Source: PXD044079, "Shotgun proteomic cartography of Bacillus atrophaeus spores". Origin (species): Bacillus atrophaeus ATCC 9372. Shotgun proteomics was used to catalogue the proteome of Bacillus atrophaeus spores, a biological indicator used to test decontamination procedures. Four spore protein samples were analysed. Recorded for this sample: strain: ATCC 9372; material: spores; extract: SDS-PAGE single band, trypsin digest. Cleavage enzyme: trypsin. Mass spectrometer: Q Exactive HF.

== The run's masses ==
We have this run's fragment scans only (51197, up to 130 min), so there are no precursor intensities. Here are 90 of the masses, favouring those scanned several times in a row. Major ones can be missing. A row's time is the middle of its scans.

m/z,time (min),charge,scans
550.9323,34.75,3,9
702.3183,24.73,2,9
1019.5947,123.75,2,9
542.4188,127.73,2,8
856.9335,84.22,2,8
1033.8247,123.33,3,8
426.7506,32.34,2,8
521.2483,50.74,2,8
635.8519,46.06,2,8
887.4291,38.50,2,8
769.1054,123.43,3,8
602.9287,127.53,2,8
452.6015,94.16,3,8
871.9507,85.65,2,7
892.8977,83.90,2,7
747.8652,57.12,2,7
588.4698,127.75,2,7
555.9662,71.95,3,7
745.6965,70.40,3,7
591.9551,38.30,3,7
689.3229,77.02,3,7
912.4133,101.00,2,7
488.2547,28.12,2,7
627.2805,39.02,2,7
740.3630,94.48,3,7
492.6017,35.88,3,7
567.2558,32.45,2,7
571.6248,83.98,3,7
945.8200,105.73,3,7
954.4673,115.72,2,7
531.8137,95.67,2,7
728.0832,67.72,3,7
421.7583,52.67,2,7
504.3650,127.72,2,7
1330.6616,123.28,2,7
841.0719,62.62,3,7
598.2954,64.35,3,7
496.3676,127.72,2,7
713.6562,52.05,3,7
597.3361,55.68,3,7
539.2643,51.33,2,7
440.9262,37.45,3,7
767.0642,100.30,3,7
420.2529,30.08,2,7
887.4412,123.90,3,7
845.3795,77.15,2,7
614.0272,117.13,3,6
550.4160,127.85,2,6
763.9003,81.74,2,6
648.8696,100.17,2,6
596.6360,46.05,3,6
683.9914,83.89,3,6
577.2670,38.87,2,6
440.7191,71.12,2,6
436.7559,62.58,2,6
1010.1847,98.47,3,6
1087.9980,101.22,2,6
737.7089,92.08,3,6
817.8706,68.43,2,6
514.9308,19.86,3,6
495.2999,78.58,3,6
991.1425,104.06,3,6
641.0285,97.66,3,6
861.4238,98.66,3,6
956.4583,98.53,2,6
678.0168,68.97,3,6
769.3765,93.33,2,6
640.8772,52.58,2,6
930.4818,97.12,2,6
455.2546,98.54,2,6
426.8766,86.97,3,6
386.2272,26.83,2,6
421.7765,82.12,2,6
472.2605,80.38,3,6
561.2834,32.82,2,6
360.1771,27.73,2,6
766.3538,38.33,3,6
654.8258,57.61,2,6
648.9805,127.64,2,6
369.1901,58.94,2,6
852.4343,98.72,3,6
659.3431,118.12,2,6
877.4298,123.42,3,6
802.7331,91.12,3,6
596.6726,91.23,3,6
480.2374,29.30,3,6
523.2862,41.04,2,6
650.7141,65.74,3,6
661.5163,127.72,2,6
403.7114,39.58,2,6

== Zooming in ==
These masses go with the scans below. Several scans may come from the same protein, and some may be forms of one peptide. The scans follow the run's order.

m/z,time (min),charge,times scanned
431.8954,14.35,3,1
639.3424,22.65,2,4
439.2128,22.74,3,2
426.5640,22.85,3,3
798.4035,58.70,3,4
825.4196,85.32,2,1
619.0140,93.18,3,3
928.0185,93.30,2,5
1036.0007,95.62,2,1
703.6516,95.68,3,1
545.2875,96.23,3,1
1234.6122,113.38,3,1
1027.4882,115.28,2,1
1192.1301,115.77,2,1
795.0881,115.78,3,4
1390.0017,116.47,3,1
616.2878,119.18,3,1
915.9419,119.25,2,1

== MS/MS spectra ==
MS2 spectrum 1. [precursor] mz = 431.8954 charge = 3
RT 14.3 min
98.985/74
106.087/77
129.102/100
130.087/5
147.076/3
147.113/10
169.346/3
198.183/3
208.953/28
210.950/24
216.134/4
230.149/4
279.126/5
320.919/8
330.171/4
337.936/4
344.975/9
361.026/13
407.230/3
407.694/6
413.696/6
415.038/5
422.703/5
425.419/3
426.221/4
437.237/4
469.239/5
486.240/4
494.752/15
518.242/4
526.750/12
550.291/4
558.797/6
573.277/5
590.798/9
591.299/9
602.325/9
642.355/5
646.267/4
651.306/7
Interpretation: LKDASKEDIM[+15.9949]K (prob. 90%)
Source protein: Glycerol dehydrogenase (gldA, A0ABM5LTC0)
Assigned peaks: 129.102 (y1-18); 130.087 (y1-17); 147.113 (y1); 230.149 (y2-64); 407.230 (y3); 426.221 (precursor-17^3); 437.237 (y8-64^2); 469.239 (y8^2); 494.752 (y9-64^2); 518.242 (y9-17^2); 526.750 (y9^2); 558.797 (y10-64^2); 590.798 (y10^2); 591.299 (y10^2 M+1); 651.306 (y5)

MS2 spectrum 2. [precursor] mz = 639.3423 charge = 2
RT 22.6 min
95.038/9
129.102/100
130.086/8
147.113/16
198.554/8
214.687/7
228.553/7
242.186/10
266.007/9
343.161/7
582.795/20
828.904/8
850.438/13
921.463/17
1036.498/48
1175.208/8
Interpretation: LKDASKEDIMK (prob. 99%)
Source protein: Glycerol dehydrogenase (gldA, A0ABM5LTC0)
Assigned peaks: 129.102 (y1-18); 130.086 (y1-17); 147.113 (y1); 242.186 (b2); 582.795 (y10^2); 850.438 (y7); 921.463 (y8); 1036.498 (y9)

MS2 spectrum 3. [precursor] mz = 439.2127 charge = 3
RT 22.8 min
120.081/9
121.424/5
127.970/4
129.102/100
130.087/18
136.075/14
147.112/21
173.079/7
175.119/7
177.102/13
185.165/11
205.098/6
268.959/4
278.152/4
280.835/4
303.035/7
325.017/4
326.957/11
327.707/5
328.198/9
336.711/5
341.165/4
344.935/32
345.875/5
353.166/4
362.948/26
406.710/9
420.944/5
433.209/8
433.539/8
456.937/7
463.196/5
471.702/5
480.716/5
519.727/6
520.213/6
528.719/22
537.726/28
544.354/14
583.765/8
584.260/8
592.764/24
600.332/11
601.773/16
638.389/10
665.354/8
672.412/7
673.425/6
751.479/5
Relative to scan 1, the neutral mass is about 21.95 Da heavier. Recurring here: that scan's y1. Moved by the same mass, divided by the ion's charge: scan 1's y9^2 to 537.726, y10^2 to 601.773.
Interpretation: LKDASKEDIMK with a calcium ion in place of two protons (+37.947 Da) (unlocalised) (prob. 90%)
Source protein: Glycerol dehydrogenase (gldA, A0ABM5LTC0)
Assigned peaks: 129.102 (y1-18); 130.087 (y1-17); 147.112 (y1); 278.152 (y2); 341.165 (b6^2); 433.209 (precursor-18^3); 433.539 (precursor-17^3); 463.196 (b8^2); 528.719 (y9-18^2); 537.726 (y9^2); 592.764 (y10-18^2); 601.773 (y10^2)

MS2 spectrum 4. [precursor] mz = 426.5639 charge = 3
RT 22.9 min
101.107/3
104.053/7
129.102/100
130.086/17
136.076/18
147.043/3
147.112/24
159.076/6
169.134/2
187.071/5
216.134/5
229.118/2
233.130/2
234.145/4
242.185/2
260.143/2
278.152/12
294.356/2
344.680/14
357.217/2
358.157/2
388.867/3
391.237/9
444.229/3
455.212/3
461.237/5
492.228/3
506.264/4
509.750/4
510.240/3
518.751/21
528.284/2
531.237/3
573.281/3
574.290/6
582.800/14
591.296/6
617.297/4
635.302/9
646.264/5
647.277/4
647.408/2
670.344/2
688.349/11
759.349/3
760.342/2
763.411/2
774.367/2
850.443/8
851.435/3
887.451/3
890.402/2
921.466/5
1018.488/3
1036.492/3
Same neutral mass as scan 2, in a different charge state and at about the same time. Shared peaks include scan 2's b2, y1, y7, y8, y9 and y10^2.
Interpretation: LKDASKEDIMK (prob. 99%)
Source protein: Glycerol dehydrogenase (gldA, A0ABM5LTC0)
Assigned peaks: 101.107 (imm K); 104.053 (imm M); 129.102 (y1-18); 130.086 (y1-17); 147.112 (y1); 159.076 (internal AS); 187.071 (internal DA); 216.134 (internal SK); 229.118 (internal DI); 242.185 (b2); 260.143 (y2-18); 278.152 (y2); 357.217 (b3); 358.157 (internal EDI); 388.867 (y10^3); 391.237 (y3); 444.229 (b8^2); 461.237 (y8^2); 506.264 (y4); 509.750 (y9-18^2); 510.240 (y9-17^2); 518.751 (y9^2); 574.290 (y10-17^2); 582.800 (y10^2); 617.297 (y5-18); 635.302 (y5); 763.411 (y6); 850.443 (y7); 887.451 (b8); 921.466 (y8); 1018.488 (y9-18); 1036.492 (y9)

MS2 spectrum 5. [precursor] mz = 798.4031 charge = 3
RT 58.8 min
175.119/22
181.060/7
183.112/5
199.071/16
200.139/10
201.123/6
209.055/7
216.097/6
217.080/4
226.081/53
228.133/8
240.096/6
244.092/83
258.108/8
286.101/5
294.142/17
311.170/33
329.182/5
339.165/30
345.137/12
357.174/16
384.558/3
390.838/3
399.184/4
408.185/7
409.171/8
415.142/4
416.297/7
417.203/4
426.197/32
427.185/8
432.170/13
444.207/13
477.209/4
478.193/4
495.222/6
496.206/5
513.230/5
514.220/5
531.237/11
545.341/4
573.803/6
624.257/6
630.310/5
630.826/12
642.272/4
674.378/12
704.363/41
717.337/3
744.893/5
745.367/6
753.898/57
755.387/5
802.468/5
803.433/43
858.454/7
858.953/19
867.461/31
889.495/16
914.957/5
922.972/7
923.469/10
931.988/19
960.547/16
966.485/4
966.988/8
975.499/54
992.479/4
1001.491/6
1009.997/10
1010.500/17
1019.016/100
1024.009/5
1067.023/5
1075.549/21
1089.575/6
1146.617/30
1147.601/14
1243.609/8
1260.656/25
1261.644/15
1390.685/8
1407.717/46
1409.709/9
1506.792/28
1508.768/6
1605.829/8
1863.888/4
Interpretation: ENISSEQVVFNGEASKEEIKR (prob. 99%)
Source protein: Glycerol dehydrogenase (gldA, A0ABM5LTC0)
Assigned peaks: 175.119 (y1); 183.112 (internal IS-18); 199.071 (internal SE-18); 200.139 (y3-17^2); 201.123 (internal IS); 216.097 (a2); 217.080 (internal SE); 226.081 (b2-18); 228.133 (internal NI); 240.096 (internal EQ-18); 244.092 (b2); 258.108 (internal EQ); 329.182 (a3); 339.165 (b3-18); 345.137 (internal SEQ); 357.174 (b3); 416.297 (y3); 426.197 (b4-18); 427.185 (b4-17); 432.170 (internal SSEQ); 444.207 (b4); 513.230 (b5-18); 514.220 (b5-17); 531.237 (b5); 545.341 (y4); 573.803 (y10^2); 630.826 (y11^2); 642.272 (b6-18); 674.378 (y5); 704.363 (y12^2); 744.893 (y13-18^2); 753.898 (y13^2); 755.387 (y20^3); 802.468 (y6); 803.433 (y14^2); 858.454 (y15-18^2); 858.953 (y15-17^2); 867.461 (y15^2); 889.495 (y7); 922.972 (y16-18^2); 923.469 (y16-17^2); 931.988 (y16^2); 960.547 (y8); 966.485 (y17-18^2); 966.988 (y17-17^2); 975.499 (y17^2); 1009.997 (y18-18^2); 1010.500 (y18-17^2); 1019.016 (y18^2); 1075.549 (y19^2); 1089.575 (y9); 1146.617 (y10); 1243.609 (y11-17); 1260.656 (y11); 1390.685 (y12-17); 1407.717 (y12); 1506.792 (y13); 1605.829 (y14)

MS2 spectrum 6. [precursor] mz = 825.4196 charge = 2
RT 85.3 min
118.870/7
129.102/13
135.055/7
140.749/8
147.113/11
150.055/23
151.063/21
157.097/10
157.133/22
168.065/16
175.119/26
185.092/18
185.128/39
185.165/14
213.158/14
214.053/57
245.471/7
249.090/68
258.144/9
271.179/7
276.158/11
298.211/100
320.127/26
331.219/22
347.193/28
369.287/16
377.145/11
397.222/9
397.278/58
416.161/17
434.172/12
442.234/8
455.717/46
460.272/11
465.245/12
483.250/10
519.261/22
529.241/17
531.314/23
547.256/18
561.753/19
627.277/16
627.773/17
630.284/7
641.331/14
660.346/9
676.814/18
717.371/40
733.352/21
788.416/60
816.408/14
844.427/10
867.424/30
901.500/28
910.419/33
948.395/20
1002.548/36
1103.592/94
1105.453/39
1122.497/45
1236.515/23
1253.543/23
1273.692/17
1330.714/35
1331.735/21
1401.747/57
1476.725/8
Interpretation: TM[+15.9949]AGGITTIAGEAIAEK (prob. 90%)
Source protein: Glycerol dehydrogenase (gldA, A0ABM5LTC0)
Assigned peaks: 129.102 (y1-18); 147.113 (y1); 157.133 (internal IA-28); 185.092 (b2-64); 185.128 (internal IA); 249.090 (b2); 258.144 (y2-18); 276.158 (y2); 320.127 (b3); 347.193 (y3); 377.145 (b4); 416.161 (b5-18); 434.172 (b5); 460.272 (y4); 519.261 (a6); 529.241 (b6-18); 531.314 (y5); 547.256 (b6); 630.284 (b7-18); 660.346 (y6); 717.371 (y7); 788.416 (y8); 816.408 (precursor-18^2); 844.427 (b9-18); 901.500 (y9); 1002.548 (y10); 1103.592 (y11); 1273.692 (y13); 1330.714 (y14); 1401.747 (y15)

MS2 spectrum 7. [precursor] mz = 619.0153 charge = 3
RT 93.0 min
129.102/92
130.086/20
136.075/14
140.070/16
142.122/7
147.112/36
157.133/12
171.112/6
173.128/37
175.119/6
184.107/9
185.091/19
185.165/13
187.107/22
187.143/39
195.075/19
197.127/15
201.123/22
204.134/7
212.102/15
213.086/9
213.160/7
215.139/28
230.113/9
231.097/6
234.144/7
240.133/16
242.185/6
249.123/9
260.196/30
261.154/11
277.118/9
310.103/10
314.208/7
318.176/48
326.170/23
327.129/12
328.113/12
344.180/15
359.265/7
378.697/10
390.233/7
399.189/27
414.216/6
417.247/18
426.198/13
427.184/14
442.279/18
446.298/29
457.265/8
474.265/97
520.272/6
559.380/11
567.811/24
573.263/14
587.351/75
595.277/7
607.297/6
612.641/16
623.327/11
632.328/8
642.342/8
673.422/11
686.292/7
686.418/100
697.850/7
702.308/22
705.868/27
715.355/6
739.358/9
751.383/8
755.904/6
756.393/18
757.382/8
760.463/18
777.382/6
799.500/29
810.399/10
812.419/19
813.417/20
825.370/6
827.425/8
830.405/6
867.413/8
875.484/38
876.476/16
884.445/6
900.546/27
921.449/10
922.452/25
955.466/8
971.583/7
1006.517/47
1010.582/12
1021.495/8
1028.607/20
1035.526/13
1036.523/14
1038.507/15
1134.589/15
Interpretation: ITEIANNAGATIVIGVGGGK (prob. 99%)
Source protein: Glycerol dehydrogenase (gldA, A0ABM5LTC0)
Assigned peaks: 129.102 (y1-18); 130.086 (y1-17); 147.112 (y1); 171.112 (internal IG); 185.165 (internal IV-28); 187.107 (y2-17); 187.143 (a2); 197.127 (b2-18); 204.134 (y2); 213.086 (internal TE-18); 213.160 (internal IV); 215.139 (b2); 231.097 (internal TE); 261.154 (y3); 314.208 (internal TIV); 318.176 (y4); 326.170 (b3-18); 344.180 (b3); 417.247 (y5); 457.265 (b4); 474.265 (y6); 587.351 (y7); 642.342 (b6); 686.418 (y8); 739.358 (b7-17); 756.393 (b7); 799.500 (y9); 810.399 (b8-17); 827.425 (b8); 867.413 (b9-17); 884.445 (b9); 900.546 (y10); 971.583 (y11); 1028.607 (y12)
Probably co-isolated: QTDVFEKMDSNISVLK, charge 3, m/z 618.65; its peaks: 230.113 (b2); 260.196 (y2); 359.265 (y3); 446.298 (y4); 559.380 (y5); 673.422 (y6); 875.484 (y8); 1006.517 (y9)

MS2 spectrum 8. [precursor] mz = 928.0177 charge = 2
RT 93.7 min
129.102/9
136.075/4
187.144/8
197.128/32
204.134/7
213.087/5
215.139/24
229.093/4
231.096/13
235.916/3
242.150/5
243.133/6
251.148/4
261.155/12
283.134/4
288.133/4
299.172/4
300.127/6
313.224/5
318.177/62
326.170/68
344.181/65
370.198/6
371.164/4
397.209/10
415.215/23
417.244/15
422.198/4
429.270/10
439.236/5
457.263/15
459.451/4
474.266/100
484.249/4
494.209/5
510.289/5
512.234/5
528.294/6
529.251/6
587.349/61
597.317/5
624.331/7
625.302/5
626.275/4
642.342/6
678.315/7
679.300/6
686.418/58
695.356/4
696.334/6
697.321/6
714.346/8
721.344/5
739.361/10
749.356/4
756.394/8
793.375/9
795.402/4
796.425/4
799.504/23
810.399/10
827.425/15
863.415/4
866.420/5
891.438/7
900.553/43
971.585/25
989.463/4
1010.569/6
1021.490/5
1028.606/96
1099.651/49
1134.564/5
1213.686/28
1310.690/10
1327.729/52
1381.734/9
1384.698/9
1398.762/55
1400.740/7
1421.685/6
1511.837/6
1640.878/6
Same neutral mass as scan 7, in a different charge state. The peaks in common include that scan's y5, y6, y7, y8, y9, y10, y11 and y12.
Interpretation: ITEIANNAGATIVIGVGGGK (prob. 99%)
Source protein: Glycerol dehydrogenase (gldA, A0ABM5LTC0)
Assigned peaks: 129.102 (y1-18); 187.144 (a2); 197.128 (b2-18); 204.134 (y2); 213.087 (internal TE-18); 215.139 (b2); 229.093 (internal NN); 231.096 (internal TE); 243.133 (internal EI); 261.155 (y3); 299.172 (internal IAN); 300.127 (internal ANN); 318.177 (y4); 326.170 (b3-18); 344.181 (b3); 371.164 (internal ANNA); 415.215 (internal TEIA); 417.244 (y5); 429.270 (a4); 457.263 (b4); 474.266 (y6); 510.289 (b5-18); 528.294 (b5); 587.349 (y7); 624.331 (b6-18); 642.342 (b6); 686.418 (y8); 739.361 (b7-17); 756.394 (b7); 799.504 (y9); 810.399 (b8-17); 827.425 (b8); 900.553 (y10); 971.585 (y11); 1028.606 (y12); 1099.651 (y13); 1213.686 (y14); 1310.690 (y15-17); 1327.729 (y15); 1381.734 (y16-17); 1398.762 (y16); 1511.837 (y17); 1640.878 (y18)

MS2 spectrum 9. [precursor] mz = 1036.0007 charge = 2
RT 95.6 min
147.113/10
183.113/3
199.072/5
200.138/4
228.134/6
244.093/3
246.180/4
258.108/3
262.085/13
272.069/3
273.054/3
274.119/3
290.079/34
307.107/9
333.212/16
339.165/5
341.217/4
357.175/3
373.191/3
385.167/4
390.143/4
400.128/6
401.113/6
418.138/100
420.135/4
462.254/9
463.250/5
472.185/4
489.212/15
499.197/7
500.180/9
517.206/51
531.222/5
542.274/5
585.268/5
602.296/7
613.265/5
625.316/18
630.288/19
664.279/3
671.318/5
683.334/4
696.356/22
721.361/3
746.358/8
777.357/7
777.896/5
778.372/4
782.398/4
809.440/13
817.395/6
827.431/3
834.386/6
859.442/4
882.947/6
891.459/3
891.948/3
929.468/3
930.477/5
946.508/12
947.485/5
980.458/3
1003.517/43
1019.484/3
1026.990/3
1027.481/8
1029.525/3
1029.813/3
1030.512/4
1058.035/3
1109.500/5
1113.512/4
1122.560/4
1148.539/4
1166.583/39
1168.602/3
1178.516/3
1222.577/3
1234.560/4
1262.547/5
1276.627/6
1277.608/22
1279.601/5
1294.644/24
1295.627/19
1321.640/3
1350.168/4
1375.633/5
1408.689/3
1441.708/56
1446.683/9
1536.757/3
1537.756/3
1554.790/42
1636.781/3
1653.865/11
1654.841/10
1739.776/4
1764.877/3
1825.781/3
Interpretation: C[+57.0215]EQVLFQYGHLAYESVK (prob. 99%)
Source protein: Glycerol dehydrogenase (gldA, A0ABM5LTC0)
Assigned peaks: 147.113 (y1); 200.138 (internal QV-28); 228.134 (internal QV); 246.180 (y2); 258.108 (internal EQ); 262.085 (a2); 272.069 (b2-18); 290.079 (b2); 333.212 (y3); 339.165 (internal EQV-18); 341.217 (internal QVL); 357.175 (internal EQV); 390.143 (a3); 400.128 (b3-18); 401.113 (b3-17); 418.138 (b3); 462.254 (y4); 489.212 (a4); 499.197 (b4-18); 500.180 (b4-17); 517.206 (b4); 602.296 (a5); 613.265 (b5-17); 625.316 (y5); 630.288 (b5); 696.356 (y6); 721.361 (y12^2); 777.357 (b6); 777.896 (y13^2); 809.440 (y7); 827.431 (y14^2); 882.947 (y15-17^2); 891.459 (y15^2); 929.468 (y8-17); 946.508 (y8); 1003.517 (y9); 1026.990 (precursor-18^2); 1027.481 (precursor-17^2); 1166.583 (y10); 1234.560 (a10); 1262.547 (b10); 1276.627 (y11-18); 1277.608 (y11-17); 1294.644 (y11); 1375.633 (b11); 1441.708 (y12); 1446.683 (b12); 1537.756 (y13-17); 1554.790 (y13); 1653.865 (y14); 1764.877 (y15-17)

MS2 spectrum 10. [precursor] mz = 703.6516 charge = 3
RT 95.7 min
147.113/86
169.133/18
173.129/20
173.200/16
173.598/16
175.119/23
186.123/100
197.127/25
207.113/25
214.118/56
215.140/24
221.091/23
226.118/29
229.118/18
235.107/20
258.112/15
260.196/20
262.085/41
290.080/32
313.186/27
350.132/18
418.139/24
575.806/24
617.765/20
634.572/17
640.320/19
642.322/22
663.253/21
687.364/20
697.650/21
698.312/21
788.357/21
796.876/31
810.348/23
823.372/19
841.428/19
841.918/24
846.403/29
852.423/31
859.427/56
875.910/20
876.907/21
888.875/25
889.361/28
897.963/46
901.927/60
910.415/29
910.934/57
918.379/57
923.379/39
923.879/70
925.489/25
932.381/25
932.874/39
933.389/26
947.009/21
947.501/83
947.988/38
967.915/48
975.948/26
Interpretation: not identified

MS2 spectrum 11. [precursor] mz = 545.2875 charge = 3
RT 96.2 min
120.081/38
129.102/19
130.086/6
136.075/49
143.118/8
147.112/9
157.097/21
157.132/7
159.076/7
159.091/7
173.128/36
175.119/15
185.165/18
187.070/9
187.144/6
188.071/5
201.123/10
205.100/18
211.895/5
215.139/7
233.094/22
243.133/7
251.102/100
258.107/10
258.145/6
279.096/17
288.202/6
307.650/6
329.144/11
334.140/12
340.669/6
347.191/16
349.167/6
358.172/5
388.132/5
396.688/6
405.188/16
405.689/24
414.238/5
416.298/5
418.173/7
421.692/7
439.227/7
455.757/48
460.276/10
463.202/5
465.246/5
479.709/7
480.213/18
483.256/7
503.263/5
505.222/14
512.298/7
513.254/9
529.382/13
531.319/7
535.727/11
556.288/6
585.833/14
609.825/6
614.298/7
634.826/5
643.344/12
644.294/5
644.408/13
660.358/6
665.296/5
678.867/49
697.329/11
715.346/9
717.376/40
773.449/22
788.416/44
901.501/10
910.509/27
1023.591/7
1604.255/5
Against scan 6, the neutral mass is about 15.98 Da lighter. Shared peaks include scan 6's y1, y3, y4, y5, y6, y7, y8 and y9.
Interpretation: TMAGGITTIAGEAIAEK (prob. 99%)
Source protein: Glycerol dehydrogenase (gldA, A0ABM5LTC0)
Assigned peaks: 129.102 (y1-18); 130.086 (y1-17); 147.112 (y1); 205.100 (a2); 233.094 (b2); 258.107 (internal AGE); 258.145 (y2-18); 329.144 (internal AGEA); 347.191 (y3); 418.173 (b5); 460.276 (y4); 513.254 (b6-18); 531.319 (y5); 614.298 (b7-18); 660.358 (y6); 715.346 (b8-18); 717.376 (y7); 788.416 (y8); 901.501 (y9)
Probably co-isolated: DYADFLHEDLKIR, charge 3, m/z 545.61; its peaks: 175.119 (y1); 279.096 (b2); 288.202 (y2); 416.298 (y3); 529.382 (y4); 644.408 (y5); 773.449 (y6); 910.509 (y7); 1023.591 (y8)

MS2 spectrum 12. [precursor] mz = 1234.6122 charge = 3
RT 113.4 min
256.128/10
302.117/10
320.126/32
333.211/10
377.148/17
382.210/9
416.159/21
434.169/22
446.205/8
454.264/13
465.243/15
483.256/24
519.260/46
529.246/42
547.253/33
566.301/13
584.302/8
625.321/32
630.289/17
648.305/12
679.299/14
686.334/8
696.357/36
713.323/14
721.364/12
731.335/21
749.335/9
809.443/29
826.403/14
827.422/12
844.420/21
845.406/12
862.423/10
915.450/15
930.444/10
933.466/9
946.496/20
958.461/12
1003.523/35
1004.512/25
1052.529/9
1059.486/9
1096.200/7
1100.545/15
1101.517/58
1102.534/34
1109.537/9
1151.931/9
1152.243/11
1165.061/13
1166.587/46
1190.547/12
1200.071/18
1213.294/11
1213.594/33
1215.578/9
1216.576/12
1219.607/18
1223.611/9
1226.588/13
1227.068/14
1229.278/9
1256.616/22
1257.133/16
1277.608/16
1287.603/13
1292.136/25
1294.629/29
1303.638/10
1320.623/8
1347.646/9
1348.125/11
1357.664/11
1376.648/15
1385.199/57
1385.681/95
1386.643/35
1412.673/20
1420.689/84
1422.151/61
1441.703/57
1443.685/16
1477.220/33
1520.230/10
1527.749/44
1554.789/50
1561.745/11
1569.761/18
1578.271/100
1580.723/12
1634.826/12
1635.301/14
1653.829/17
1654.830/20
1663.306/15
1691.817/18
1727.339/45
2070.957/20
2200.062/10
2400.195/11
Compared with scan 6, the neutral mass is about 2051.99 Da heavier. Recurring here: that scan's b3, b4, b5 and b6.
Interpretation: TM[+15.9949]AGGITTIAGEAIAEKC[+57.0215]EQVLFQYGHLAYESVK (prob. 99%)
Source protein: Glycerol dehydrogenase (gldA, A0ABM5LTC0)
Assigned peaks: 256.128 (b3-64); 302.117 (b3-18); 320.126 (b3); 333.211 (y3); 377.148 (b4); 416.159 (b5-18); 434.169 (b5); 465.243 (y8-17^2); 483.256 (b6-64); 519.260 (a6); 529.246 (b6-18); 547.253 (b6); 584.302 (b7-64); 625.321 (y5); 630.289 (b7-18); 648.305 (b7); 696.357 (y6); 721.364 (y12^2); 731.335 (b8-18); 749.335 (b8); 809.443 (y7); 827.422 (y14^2); 844.420 (b9-18); 862.423 (b9); 915.450 (b10-18); 933.466 (b10); 946.496 (y8); 1003.523 (y9); 1101.517 (b12-18); 1166.587 (y10); 1190.547 (b13); 1200.071 (y20^2); 1256.616 (y21^2); 1277.608 (y11-17); 1292.136 (y22^2); 1294.629 (y11); 1303.638 (b14); 1347.646 (y23-18^2); 1348.125 (y23-17^2); 1376.648 (y24-17^2); 1385.199 (y24^2); 1420.689 (y25^2); 1441.703 (y12); 1477.220 (y26^2); 1527.749 (y27^2); 1554.789 (y13); 1569.761 (y28-17^2); 1578.271 (y28^2); 1634.826 (y29^2); 1653.829 (y14); 1654.830 (y30-17^2); 1663.306 (y30^2); 1691.817 (y31^2); 1727.339 (y32^2); 2070.957 (y17)

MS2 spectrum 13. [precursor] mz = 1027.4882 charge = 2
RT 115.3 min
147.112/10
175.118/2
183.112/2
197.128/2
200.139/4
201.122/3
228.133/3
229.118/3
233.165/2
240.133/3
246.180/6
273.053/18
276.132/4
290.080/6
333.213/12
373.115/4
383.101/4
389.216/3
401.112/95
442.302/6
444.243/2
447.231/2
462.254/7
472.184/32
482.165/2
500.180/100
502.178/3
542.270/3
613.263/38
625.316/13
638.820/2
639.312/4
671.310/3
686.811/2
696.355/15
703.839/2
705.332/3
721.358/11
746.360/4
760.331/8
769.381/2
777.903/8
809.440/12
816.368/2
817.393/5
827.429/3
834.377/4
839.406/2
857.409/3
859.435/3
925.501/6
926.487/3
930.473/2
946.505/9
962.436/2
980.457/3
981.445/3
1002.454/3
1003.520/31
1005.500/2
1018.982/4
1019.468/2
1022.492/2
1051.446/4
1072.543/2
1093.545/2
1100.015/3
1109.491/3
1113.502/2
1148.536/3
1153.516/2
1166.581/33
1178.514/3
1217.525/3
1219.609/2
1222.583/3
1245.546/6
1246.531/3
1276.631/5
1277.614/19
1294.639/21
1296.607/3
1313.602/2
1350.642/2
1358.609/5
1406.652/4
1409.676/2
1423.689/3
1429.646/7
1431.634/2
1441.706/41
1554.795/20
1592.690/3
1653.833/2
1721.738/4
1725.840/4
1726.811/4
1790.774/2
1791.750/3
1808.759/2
Against scan 9, this peptide measures about 17.03 Da lighter. Shared peaks include scan 9's y9, y10, y11, y12, y12^2, y13, y13^2 and y14^2. Shifted by that mass: that scan's b2 to 273.053, b3 to 401.112, b4 to 500.180, b5 to 613.263, b6 to 760.331.
Interpretation: C[+39.9949]EQVLFQYGHLAYESVK (prob. 75%); none of these (prob. 25%)
Source protein: Glycerol dehydrogenase (gldA, A0ABM5LTC0), if the peptide is right
Assigned peaks: 147.112 (y1); 200.139 (internal QV-28); 228.133 (internal QV); 246.180 (y2); 273.053 (b2); 276.132 (internal FQ); 333.213 (y3); 373.115 (a3); 383.101 (b3-18); 389.216 (internal LFQ); 401.112 (b3); 444.243 (y4-18); 462.254 (y4); 472.184 (a4); 482.165 (b4-18); 500.180 (b4); 613.263 (b5); 625.316 (y5); 638.820 (y11-18^2); 639.312 (y11-17^2); 696.355 (y6); 721.358 (y12^2); 760.331 (b6); 769.381 (y13-17^2); 777.903 (y13^2); 809.440 (y7); 827.429 (y14^2); 946.505 (y8); 1003.520 (y9); 1018.982 (precursor-17^2); 1051.446 (b8); 1166.581 (y10); 1245.546 (b10); 1276.631 (y11-18); 1277.614 (y11-17); 1294.639 (y11); 1358.609 (b11); 1423.689 (y12-18); 1429.646 (b12); 1441.706 (y12); 1554.795 (y13); 1721.738 (b14); 1790.774 (b15-18); 1791.750 (b15-17)

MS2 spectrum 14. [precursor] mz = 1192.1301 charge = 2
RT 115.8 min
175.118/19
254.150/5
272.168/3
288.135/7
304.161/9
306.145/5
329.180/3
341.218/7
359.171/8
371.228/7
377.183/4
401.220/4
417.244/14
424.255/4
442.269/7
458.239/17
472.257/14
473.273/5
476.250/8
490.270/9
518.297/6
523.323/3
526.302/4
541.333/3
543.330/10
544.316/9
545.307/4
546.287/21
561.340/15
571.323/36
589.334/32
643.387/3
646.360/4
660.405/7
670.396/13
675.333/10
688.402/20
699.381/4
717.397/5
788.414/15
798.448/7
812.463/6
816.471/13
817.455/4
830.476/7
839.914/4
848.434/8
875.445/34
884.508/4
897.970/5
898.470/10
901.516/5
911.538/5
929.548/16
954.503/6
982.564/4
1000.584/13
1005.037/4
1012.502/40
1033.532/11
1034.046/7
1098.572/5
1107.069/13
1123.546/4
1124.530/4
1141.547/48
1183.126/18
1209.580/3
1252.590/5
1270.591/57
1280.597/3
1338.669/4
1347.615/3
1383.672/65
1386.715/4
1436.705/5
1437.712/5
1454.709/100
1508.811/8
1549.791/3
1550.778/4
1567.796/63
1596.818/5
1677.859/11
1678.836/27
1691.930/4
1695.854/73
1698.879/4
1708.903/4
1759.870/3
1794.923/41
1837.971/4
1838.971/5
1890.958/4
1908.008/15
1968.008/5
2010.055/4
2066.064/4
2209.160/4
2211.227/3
Interpretation: VAFGTLVQLALEEHSLEEIER (prob. 99%)
Source protein: Glycerol dehydrogenase (gldA, A0ABM5LTC0)
Assigned peaks: 175.118 (y1); 288.135 (internal FGT-18); 304.161 (y2); 306.145 (internal FGT); 341.218 (internal LVQ); 371.228 (internal GTLV); 377.183 (internal AFGT); 417.244 (y3); 442.269 (internal TLVQ); 458.239 (b5-18); 476.250 (b5); 546.287 (y4); 561.340 (a6); 571.323 (b6-18); 589.334 (b6); 660.405 (a7); 670.396 (b7-18); 675.333 (y5); 688.402 (b7); 788.414 (y6); 798.448 (b8-18); 816.471 (b8); 839.914 (y14-17^2); 848.434 (y14^2); 875.445 (y7); 897.970 (y15^2); 898.470 (y15^2 M+1); 911.538 (b9-18); 929.548 (b9); 954.503 (y16^2); 982.564 (b10-18); 1000.584 (b10); 1005.037 (y17^2); 1012.502 (y8); 1033.532 (y18^2); 1098.572 (y19-17^2); 1107.069 (y19^2); 1123.546 (y9-18); 1124.530 (y9-17); 1141.547 (y9); 1183.126 (precursor-18^2); 1252.590 (y10-18); 1270.591 (y10); 1383.672 (y11); 1436.705 (y12-18); 1437.712 (y12-18 M+1); 1454.709 (y12); 1508.811 (b14); 1549.791 (y13-18); 1550.778 (y13-17); 1567.796 (y13); 1677.859 (y14-18); 1678.836 (y14-17); 1695.854 (y14); 1794.923 (y15); 1837.971 (b17); 1838.971 (b17 M+1); 1890.958 (y16-17); 1908.008 (y16); 2066.064 (y18); 2209.160 (b20)

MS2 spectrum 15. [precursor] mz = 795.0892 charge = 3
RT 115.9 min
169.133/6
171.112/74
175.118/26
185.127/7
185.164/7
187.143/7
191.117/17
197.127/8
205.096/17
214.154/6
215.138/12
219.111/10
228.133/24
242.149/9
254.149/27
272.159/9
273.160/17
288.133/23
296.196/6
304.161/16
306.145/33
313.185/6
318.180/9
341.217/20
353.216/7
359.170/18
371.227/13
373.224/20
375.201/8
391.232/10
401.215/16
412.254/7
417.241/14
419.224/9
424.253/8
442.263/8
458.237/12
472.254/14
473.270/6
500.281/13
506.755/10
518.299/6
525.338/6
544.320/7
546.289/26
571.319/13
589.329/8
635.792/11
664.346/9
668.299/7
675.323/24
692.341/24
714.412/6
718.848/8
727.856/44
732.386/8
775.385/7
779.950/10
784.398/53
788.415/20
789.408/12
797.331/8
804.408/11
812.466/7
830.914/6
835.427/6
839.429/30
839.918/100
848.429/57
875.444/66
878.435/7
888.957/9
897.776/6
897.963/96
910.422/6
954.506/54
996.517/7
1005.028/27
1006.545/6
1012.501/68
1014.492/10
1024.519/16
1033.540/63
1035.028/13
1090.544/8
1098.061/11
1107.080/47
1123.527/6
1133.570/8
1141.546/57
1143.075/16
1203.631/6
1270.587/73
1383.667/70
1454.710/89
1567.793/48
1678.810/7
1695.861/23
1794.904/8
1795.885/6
Same neutral mass as scan 14, at another charge and at about the same time. The peaks in common include that scan's y14, y14^2, y15, y15^2, y16^2, y17^2, y18^2 and y19^2.
Interpretation: VAFGTLVQLALEEHSLEEIER (prob. 99%)
Source protein: Glycerol dehydrogenase (gldA, A0ABM5LTC0)
Assigned peaks: 171.112 (b2); 175.118 (y1); 185.127 (internal LA); 187.143 (internal TL-28); 191.117 (internal AF-28); 197.127 (internal TL-18); 205.096 (internal FG); 214.154 (internal QL-28); 215.138 (internal TL); 219.111 (internal AF); 228.133 (internal VQ); 242.149 (internal QL); 254.149 (internal GTL-18); 272.159 (internal GTL); 288.133 (internal FGT-18); 304.161 (y2); 306.145 (internal FGT); 313.185 (internal QLA); 318.180 (b3); 341.217 (internal LVQ); 371.227 (internal GTLV); 375.201 (b4); 412.254 (internal VQLA); 417.241 (y3); 442.263 (internal TLVQ); 458.237 (b5-18); 506.755 (y8^2); 546.289 (y4); 571.319 (b6-18); 589.329 (b6); 635.792 (y10^2); 675.323 (y5); 692.341 (y11^2); 718.848 (y12-18^2); 727.856 (y12^2); 775.385 (y13-18^2); 784.398 (y13^2); 788.415 (y6); 789.408 (precursor-17^3); 839.429 (y14-18^2); 839.918 (y14-17^2); 848.429 (y14^2); 875.444 (y7); 888.957 (y15-18^2); 897.963 (y15^2); 954.506 (y16^2); 996.517 (y17-17^2); 1005.028 (y17^2); 1012.501 (y8); 1033.540 (y18^2); 1098.061 (y19-18^2); 1107.080 (y19^2); 1123.527 (y9-18); 1141.546 (y9); 1270.587 (y10); 1383.667 (y11); 1454.710 (y12); 1567.793 (y13); 1678.810 (y14-17); 1695.861 (y14); 1794.904 (y15)

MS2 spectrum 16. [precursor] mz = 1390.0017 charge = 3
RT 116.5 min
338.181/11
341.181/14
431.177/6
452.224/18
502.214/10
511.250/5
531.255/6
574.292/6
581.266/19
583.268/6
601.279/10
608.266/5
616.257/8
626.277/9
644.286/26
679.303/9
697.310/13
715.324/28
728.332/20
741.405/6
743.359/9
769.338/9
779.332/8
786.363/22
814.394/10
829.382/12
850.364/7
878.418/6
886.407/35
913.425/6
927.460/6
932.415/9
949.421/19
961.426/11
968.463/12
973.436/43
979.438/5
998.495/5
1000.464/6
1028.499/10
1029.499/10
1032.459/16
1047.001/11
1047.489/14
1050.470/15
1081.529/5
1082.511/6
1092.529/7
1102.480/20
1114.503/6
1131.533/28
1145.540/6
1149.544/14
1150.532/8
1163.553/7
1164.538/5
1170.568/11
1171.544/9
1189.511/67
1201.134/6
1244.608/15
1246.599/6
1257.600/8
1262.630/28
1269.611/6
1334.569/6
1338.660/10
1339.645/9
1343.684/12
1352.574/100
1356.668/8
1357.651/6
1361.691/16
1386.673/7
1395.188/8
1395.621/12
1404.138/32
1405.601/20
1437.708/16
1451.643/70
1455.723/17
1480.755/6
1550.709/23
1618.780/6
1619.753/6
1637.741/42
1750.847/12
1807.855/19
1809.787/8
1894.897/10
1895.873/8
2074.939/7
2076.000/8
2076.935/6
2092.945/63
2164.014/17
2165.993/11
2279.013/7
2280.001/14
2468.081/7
Interpretation: AVSDEVNAYTVIVPTAASTDAPTSGLSVVYSESGTFENYR (prob. 99%)
Source protein: Glycerol dehydrogenase (gldA, A0ABM5LTC0)
Assigned peaks: 338.181 (y2); 341.181 (internal PTAA); 431.177 (internal VSDE); 452.224 (y3); 502.214 (b5); 581.266 (y4); 583.268 (b6-18); 601.279 (b6); 697.310 (b7-18); 715.324 (b7); 728.332 (y5); 769.338 (b8-17); 786.363 (b8); 829.382 (y6); 886.407 (y7); 949.421 (b9); 973.436 (y8); 1032.459 (b10-18); 1047.001 (y19^2); 1050.470 (b10); 1082.511 (y20^2); 1102.480 (y9); 1131.533 (b11-18); 1149.544 (b11); 1189.511 (y10); 1244.608 (b12-18); 1262.630 (b12); 1334.569 (y11-18); 1343.684 (b13-18); 1352.574 (y11); 1361.691 (b13); 1404.138 (y27^2); 1451.643 (y12); 1550.709 (y13); 1637.741 (y14); 1807.855 (y16); 1894.897 (y17); 2076.000 (b21); 2164.014 (y20)

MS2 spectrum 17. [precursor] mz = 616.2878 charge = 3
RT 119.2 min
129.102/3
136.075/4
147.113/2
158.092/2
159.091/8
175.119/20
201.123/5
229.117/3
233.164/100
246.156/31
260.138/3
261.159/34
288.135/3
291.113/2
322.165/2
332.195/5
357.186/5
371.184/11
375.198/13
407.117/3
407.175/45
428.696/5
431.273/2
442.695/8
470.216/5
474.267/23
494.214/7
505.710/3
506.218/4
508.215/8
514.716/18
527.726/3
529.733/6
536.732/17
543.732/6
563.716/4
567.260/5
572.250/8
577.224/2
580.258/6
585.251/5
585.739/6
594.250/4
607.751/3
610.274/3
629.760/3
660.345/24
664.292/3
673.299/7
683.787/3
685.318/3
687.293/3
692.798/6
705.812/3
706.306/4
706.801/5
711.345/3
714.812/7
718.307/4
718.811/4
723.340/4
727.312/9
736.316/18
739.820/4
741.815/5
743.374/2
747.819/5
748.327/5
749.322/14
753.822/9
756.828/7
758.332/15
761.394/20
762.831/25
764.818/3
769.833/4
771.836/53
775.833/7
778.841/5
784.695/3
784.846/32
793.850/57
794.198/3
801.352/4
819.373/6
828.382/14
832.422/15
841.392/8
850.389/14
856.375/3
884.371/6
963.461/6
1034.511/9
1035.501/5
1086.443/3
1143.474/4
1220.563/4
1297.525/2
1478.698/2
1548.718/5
Interpretation: FLASGIADAMATWVEAR with a calcium ion in place of two protons (+37.947 Da) (unlocalised) (prob. 90%)
Source protein: Glycerol dehydrogenase (gldA, A0ABM5LTC0)
Assigned peaks: 158.092 (y1-17); 159.091 (imm W); 175.119 (y1); 201.123 (internal VE-28); 229.117 (internal VE); 233.164 (a2); 246.156 (y2); 260.138 (internal TW-28); 261.159 (b2); 288.135 (internal TW); 322.165 (y5-17^2); 332.195 (b3); 357.186 (y3-18); 375.198 (y3); 474.267 (y4); 567.260 (y16^3); 585.739 (y10-17^2); 594.250 (y10^2); 610.274 (precursor-18^3); 629.760 (y11^2); 660.345 (y5); 705.812 (y13-18^2); 706.306 (y13-17^2); 714.812 (y13^2); 743.374 (y6-18); 749.322 (y14-18^2); 758.332 (y14^2); 761.394 (y6); 784.846 (y15-18^2); 793.850 (y15^2); 832.422 (y7); 841.392 (y16-18^2); 850.389 (y16^2); 884.371 (b9); 963.461 (y8); 1034.511 (y9); 1086.443 (b11)

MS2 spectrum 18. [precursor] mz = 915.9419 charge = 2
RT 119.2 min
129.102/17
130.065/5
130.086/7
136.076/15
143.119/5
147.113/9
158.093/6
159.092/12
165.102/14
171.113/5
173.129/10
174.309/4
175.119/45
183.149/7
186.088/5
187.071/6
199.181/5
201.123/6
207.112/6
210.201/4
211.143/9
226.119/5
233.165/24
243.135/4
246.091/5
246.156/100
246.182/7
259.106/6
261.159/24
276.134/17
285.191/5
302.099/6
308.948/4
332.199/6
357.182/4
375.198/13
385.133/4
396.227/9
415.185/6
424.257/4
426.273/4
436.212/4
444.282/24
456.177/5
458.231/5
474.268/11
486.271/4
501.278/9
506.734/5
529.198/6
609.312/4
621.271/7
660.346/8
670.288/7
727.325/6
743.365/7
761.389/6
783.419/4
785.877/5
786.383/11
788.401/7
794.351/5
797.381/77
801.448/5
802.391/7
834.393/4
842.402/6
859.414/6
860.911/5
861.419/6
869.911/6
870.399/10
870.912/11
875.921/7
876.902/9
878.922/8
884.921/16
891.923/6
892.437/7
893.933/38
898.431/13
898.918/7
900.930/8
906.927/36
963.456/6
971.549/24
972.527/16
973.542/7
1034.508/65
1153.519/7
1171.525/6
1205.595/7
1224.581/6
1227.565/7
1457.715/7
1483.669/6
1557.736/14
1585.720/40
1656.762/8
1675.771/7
Relative to scan 17, this peptide measures about 15.97 Da lighter. Shared peaks include that scan's y1, y2, y3, y4, y5, y6, y8 and y9. Moved by the same mass, divided by the ion's charge: that scan's y15^2 to 785.877, y16^2 to 842.402.
Interpretation: FLASGIADAMATWVEAR plus a sodium ion in place of a proton (+21.982 Da), site not determined (prob. 90%)
Source protein: Glycerol dehydrogenase (gldA, A0ABM5LTC0)
Assigned peaks: 143.119 (internal GI-28); 158.093 (y1-17); 159.092 (imm W); 171.113 (internal GI); 175.119 (y1); 233.165 (a2); 246.156 (y2); 261.159 (b2); 332.199 (b3); 357.182 (y3-18); 375.198 (y3); 458.231 (b5-18); 474.268 (y4); 660.346 (y5); 761.389 (y6); 785.877 (y15^2); 797.381 (b8); 842.402 (y16^2); 906.927 (precursor-18^2); 963.456 (y8); 1034.508 (y9); 1153.519 (b12-18); 1171.525 (b12); 1557.736 (a15); 1585.720 (b15); 1656.762 (b16)

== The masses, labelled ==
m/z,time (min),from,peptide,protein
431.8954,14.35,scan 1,LKDASKEDIM[+15.9949]K,gldA
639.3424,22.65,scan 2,LKDASKEDIMK,gldA
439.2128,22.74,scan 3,LKDASKEDIMK with a calcium ion in place of two protons (+37.947 Da) (unlocalised),gldA
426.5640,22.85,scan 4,LKDASKEDIMK,gldA
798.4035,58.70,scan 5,ENISSEQVVFNGEASKEEIKR,gldA
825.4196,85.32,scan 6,TM[+15.9949]AGGITTIAGEAIAEK,gldA
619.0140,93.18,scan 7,ITEIANNAGATIVIGVGGGK,gldA
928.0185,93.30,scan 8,ITEIANNAGATIVIGVGGGK,gldA
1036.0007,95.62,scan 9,C[+57.0215]EQVLFQYGHLAYESVK,gldA
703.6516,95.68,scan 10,no label,-
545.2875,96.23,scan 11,TMAGGITTIAGEAIAEK,gldA
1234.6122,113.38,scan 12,TM[+15.9949]AGGITTIAGEAIAEKC[+57.0215]EQVLFQYGHLAYESVK,gldA
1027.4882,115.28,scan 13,C[+39.9949]EQVLFQYGHLAYESVK (uncertain),"gldA, if the peptide is right"
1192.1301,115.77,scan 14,VAFGTLVQLALEEHSLEEIER,gldA
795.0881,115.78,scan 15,VAFGTLVQLALEEHSLEEIER,gldA
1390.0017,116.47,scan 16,AVSDEVNAYTVIVPTAASTDAPTSGLSVVYSESGTFENYR,gldA
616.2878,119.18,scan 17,FLASGIADAMATWVEAR + a calcium ion in place of two protons (+37.947 Da) (site open),gldA
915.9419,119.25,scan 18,FLASGIADAMATWVEAR with a sodium ion in place of a proton (+21.982 Da); the site is not settled,gldA

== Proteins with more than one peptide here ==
- Scans 1, 2, 3, 4, 5, 6, 7, 8, 9, 11, 12, 14, 15, 16, 17 and 18: 9 peptides of Glycerol dehydrogenase (gldA, A0ABM5LTC0). These scans cover residues 90-130, 137-176, 199-215, 224-257, 311-331 and 350-360 of its 403 residues. Scan 13 may belong here too.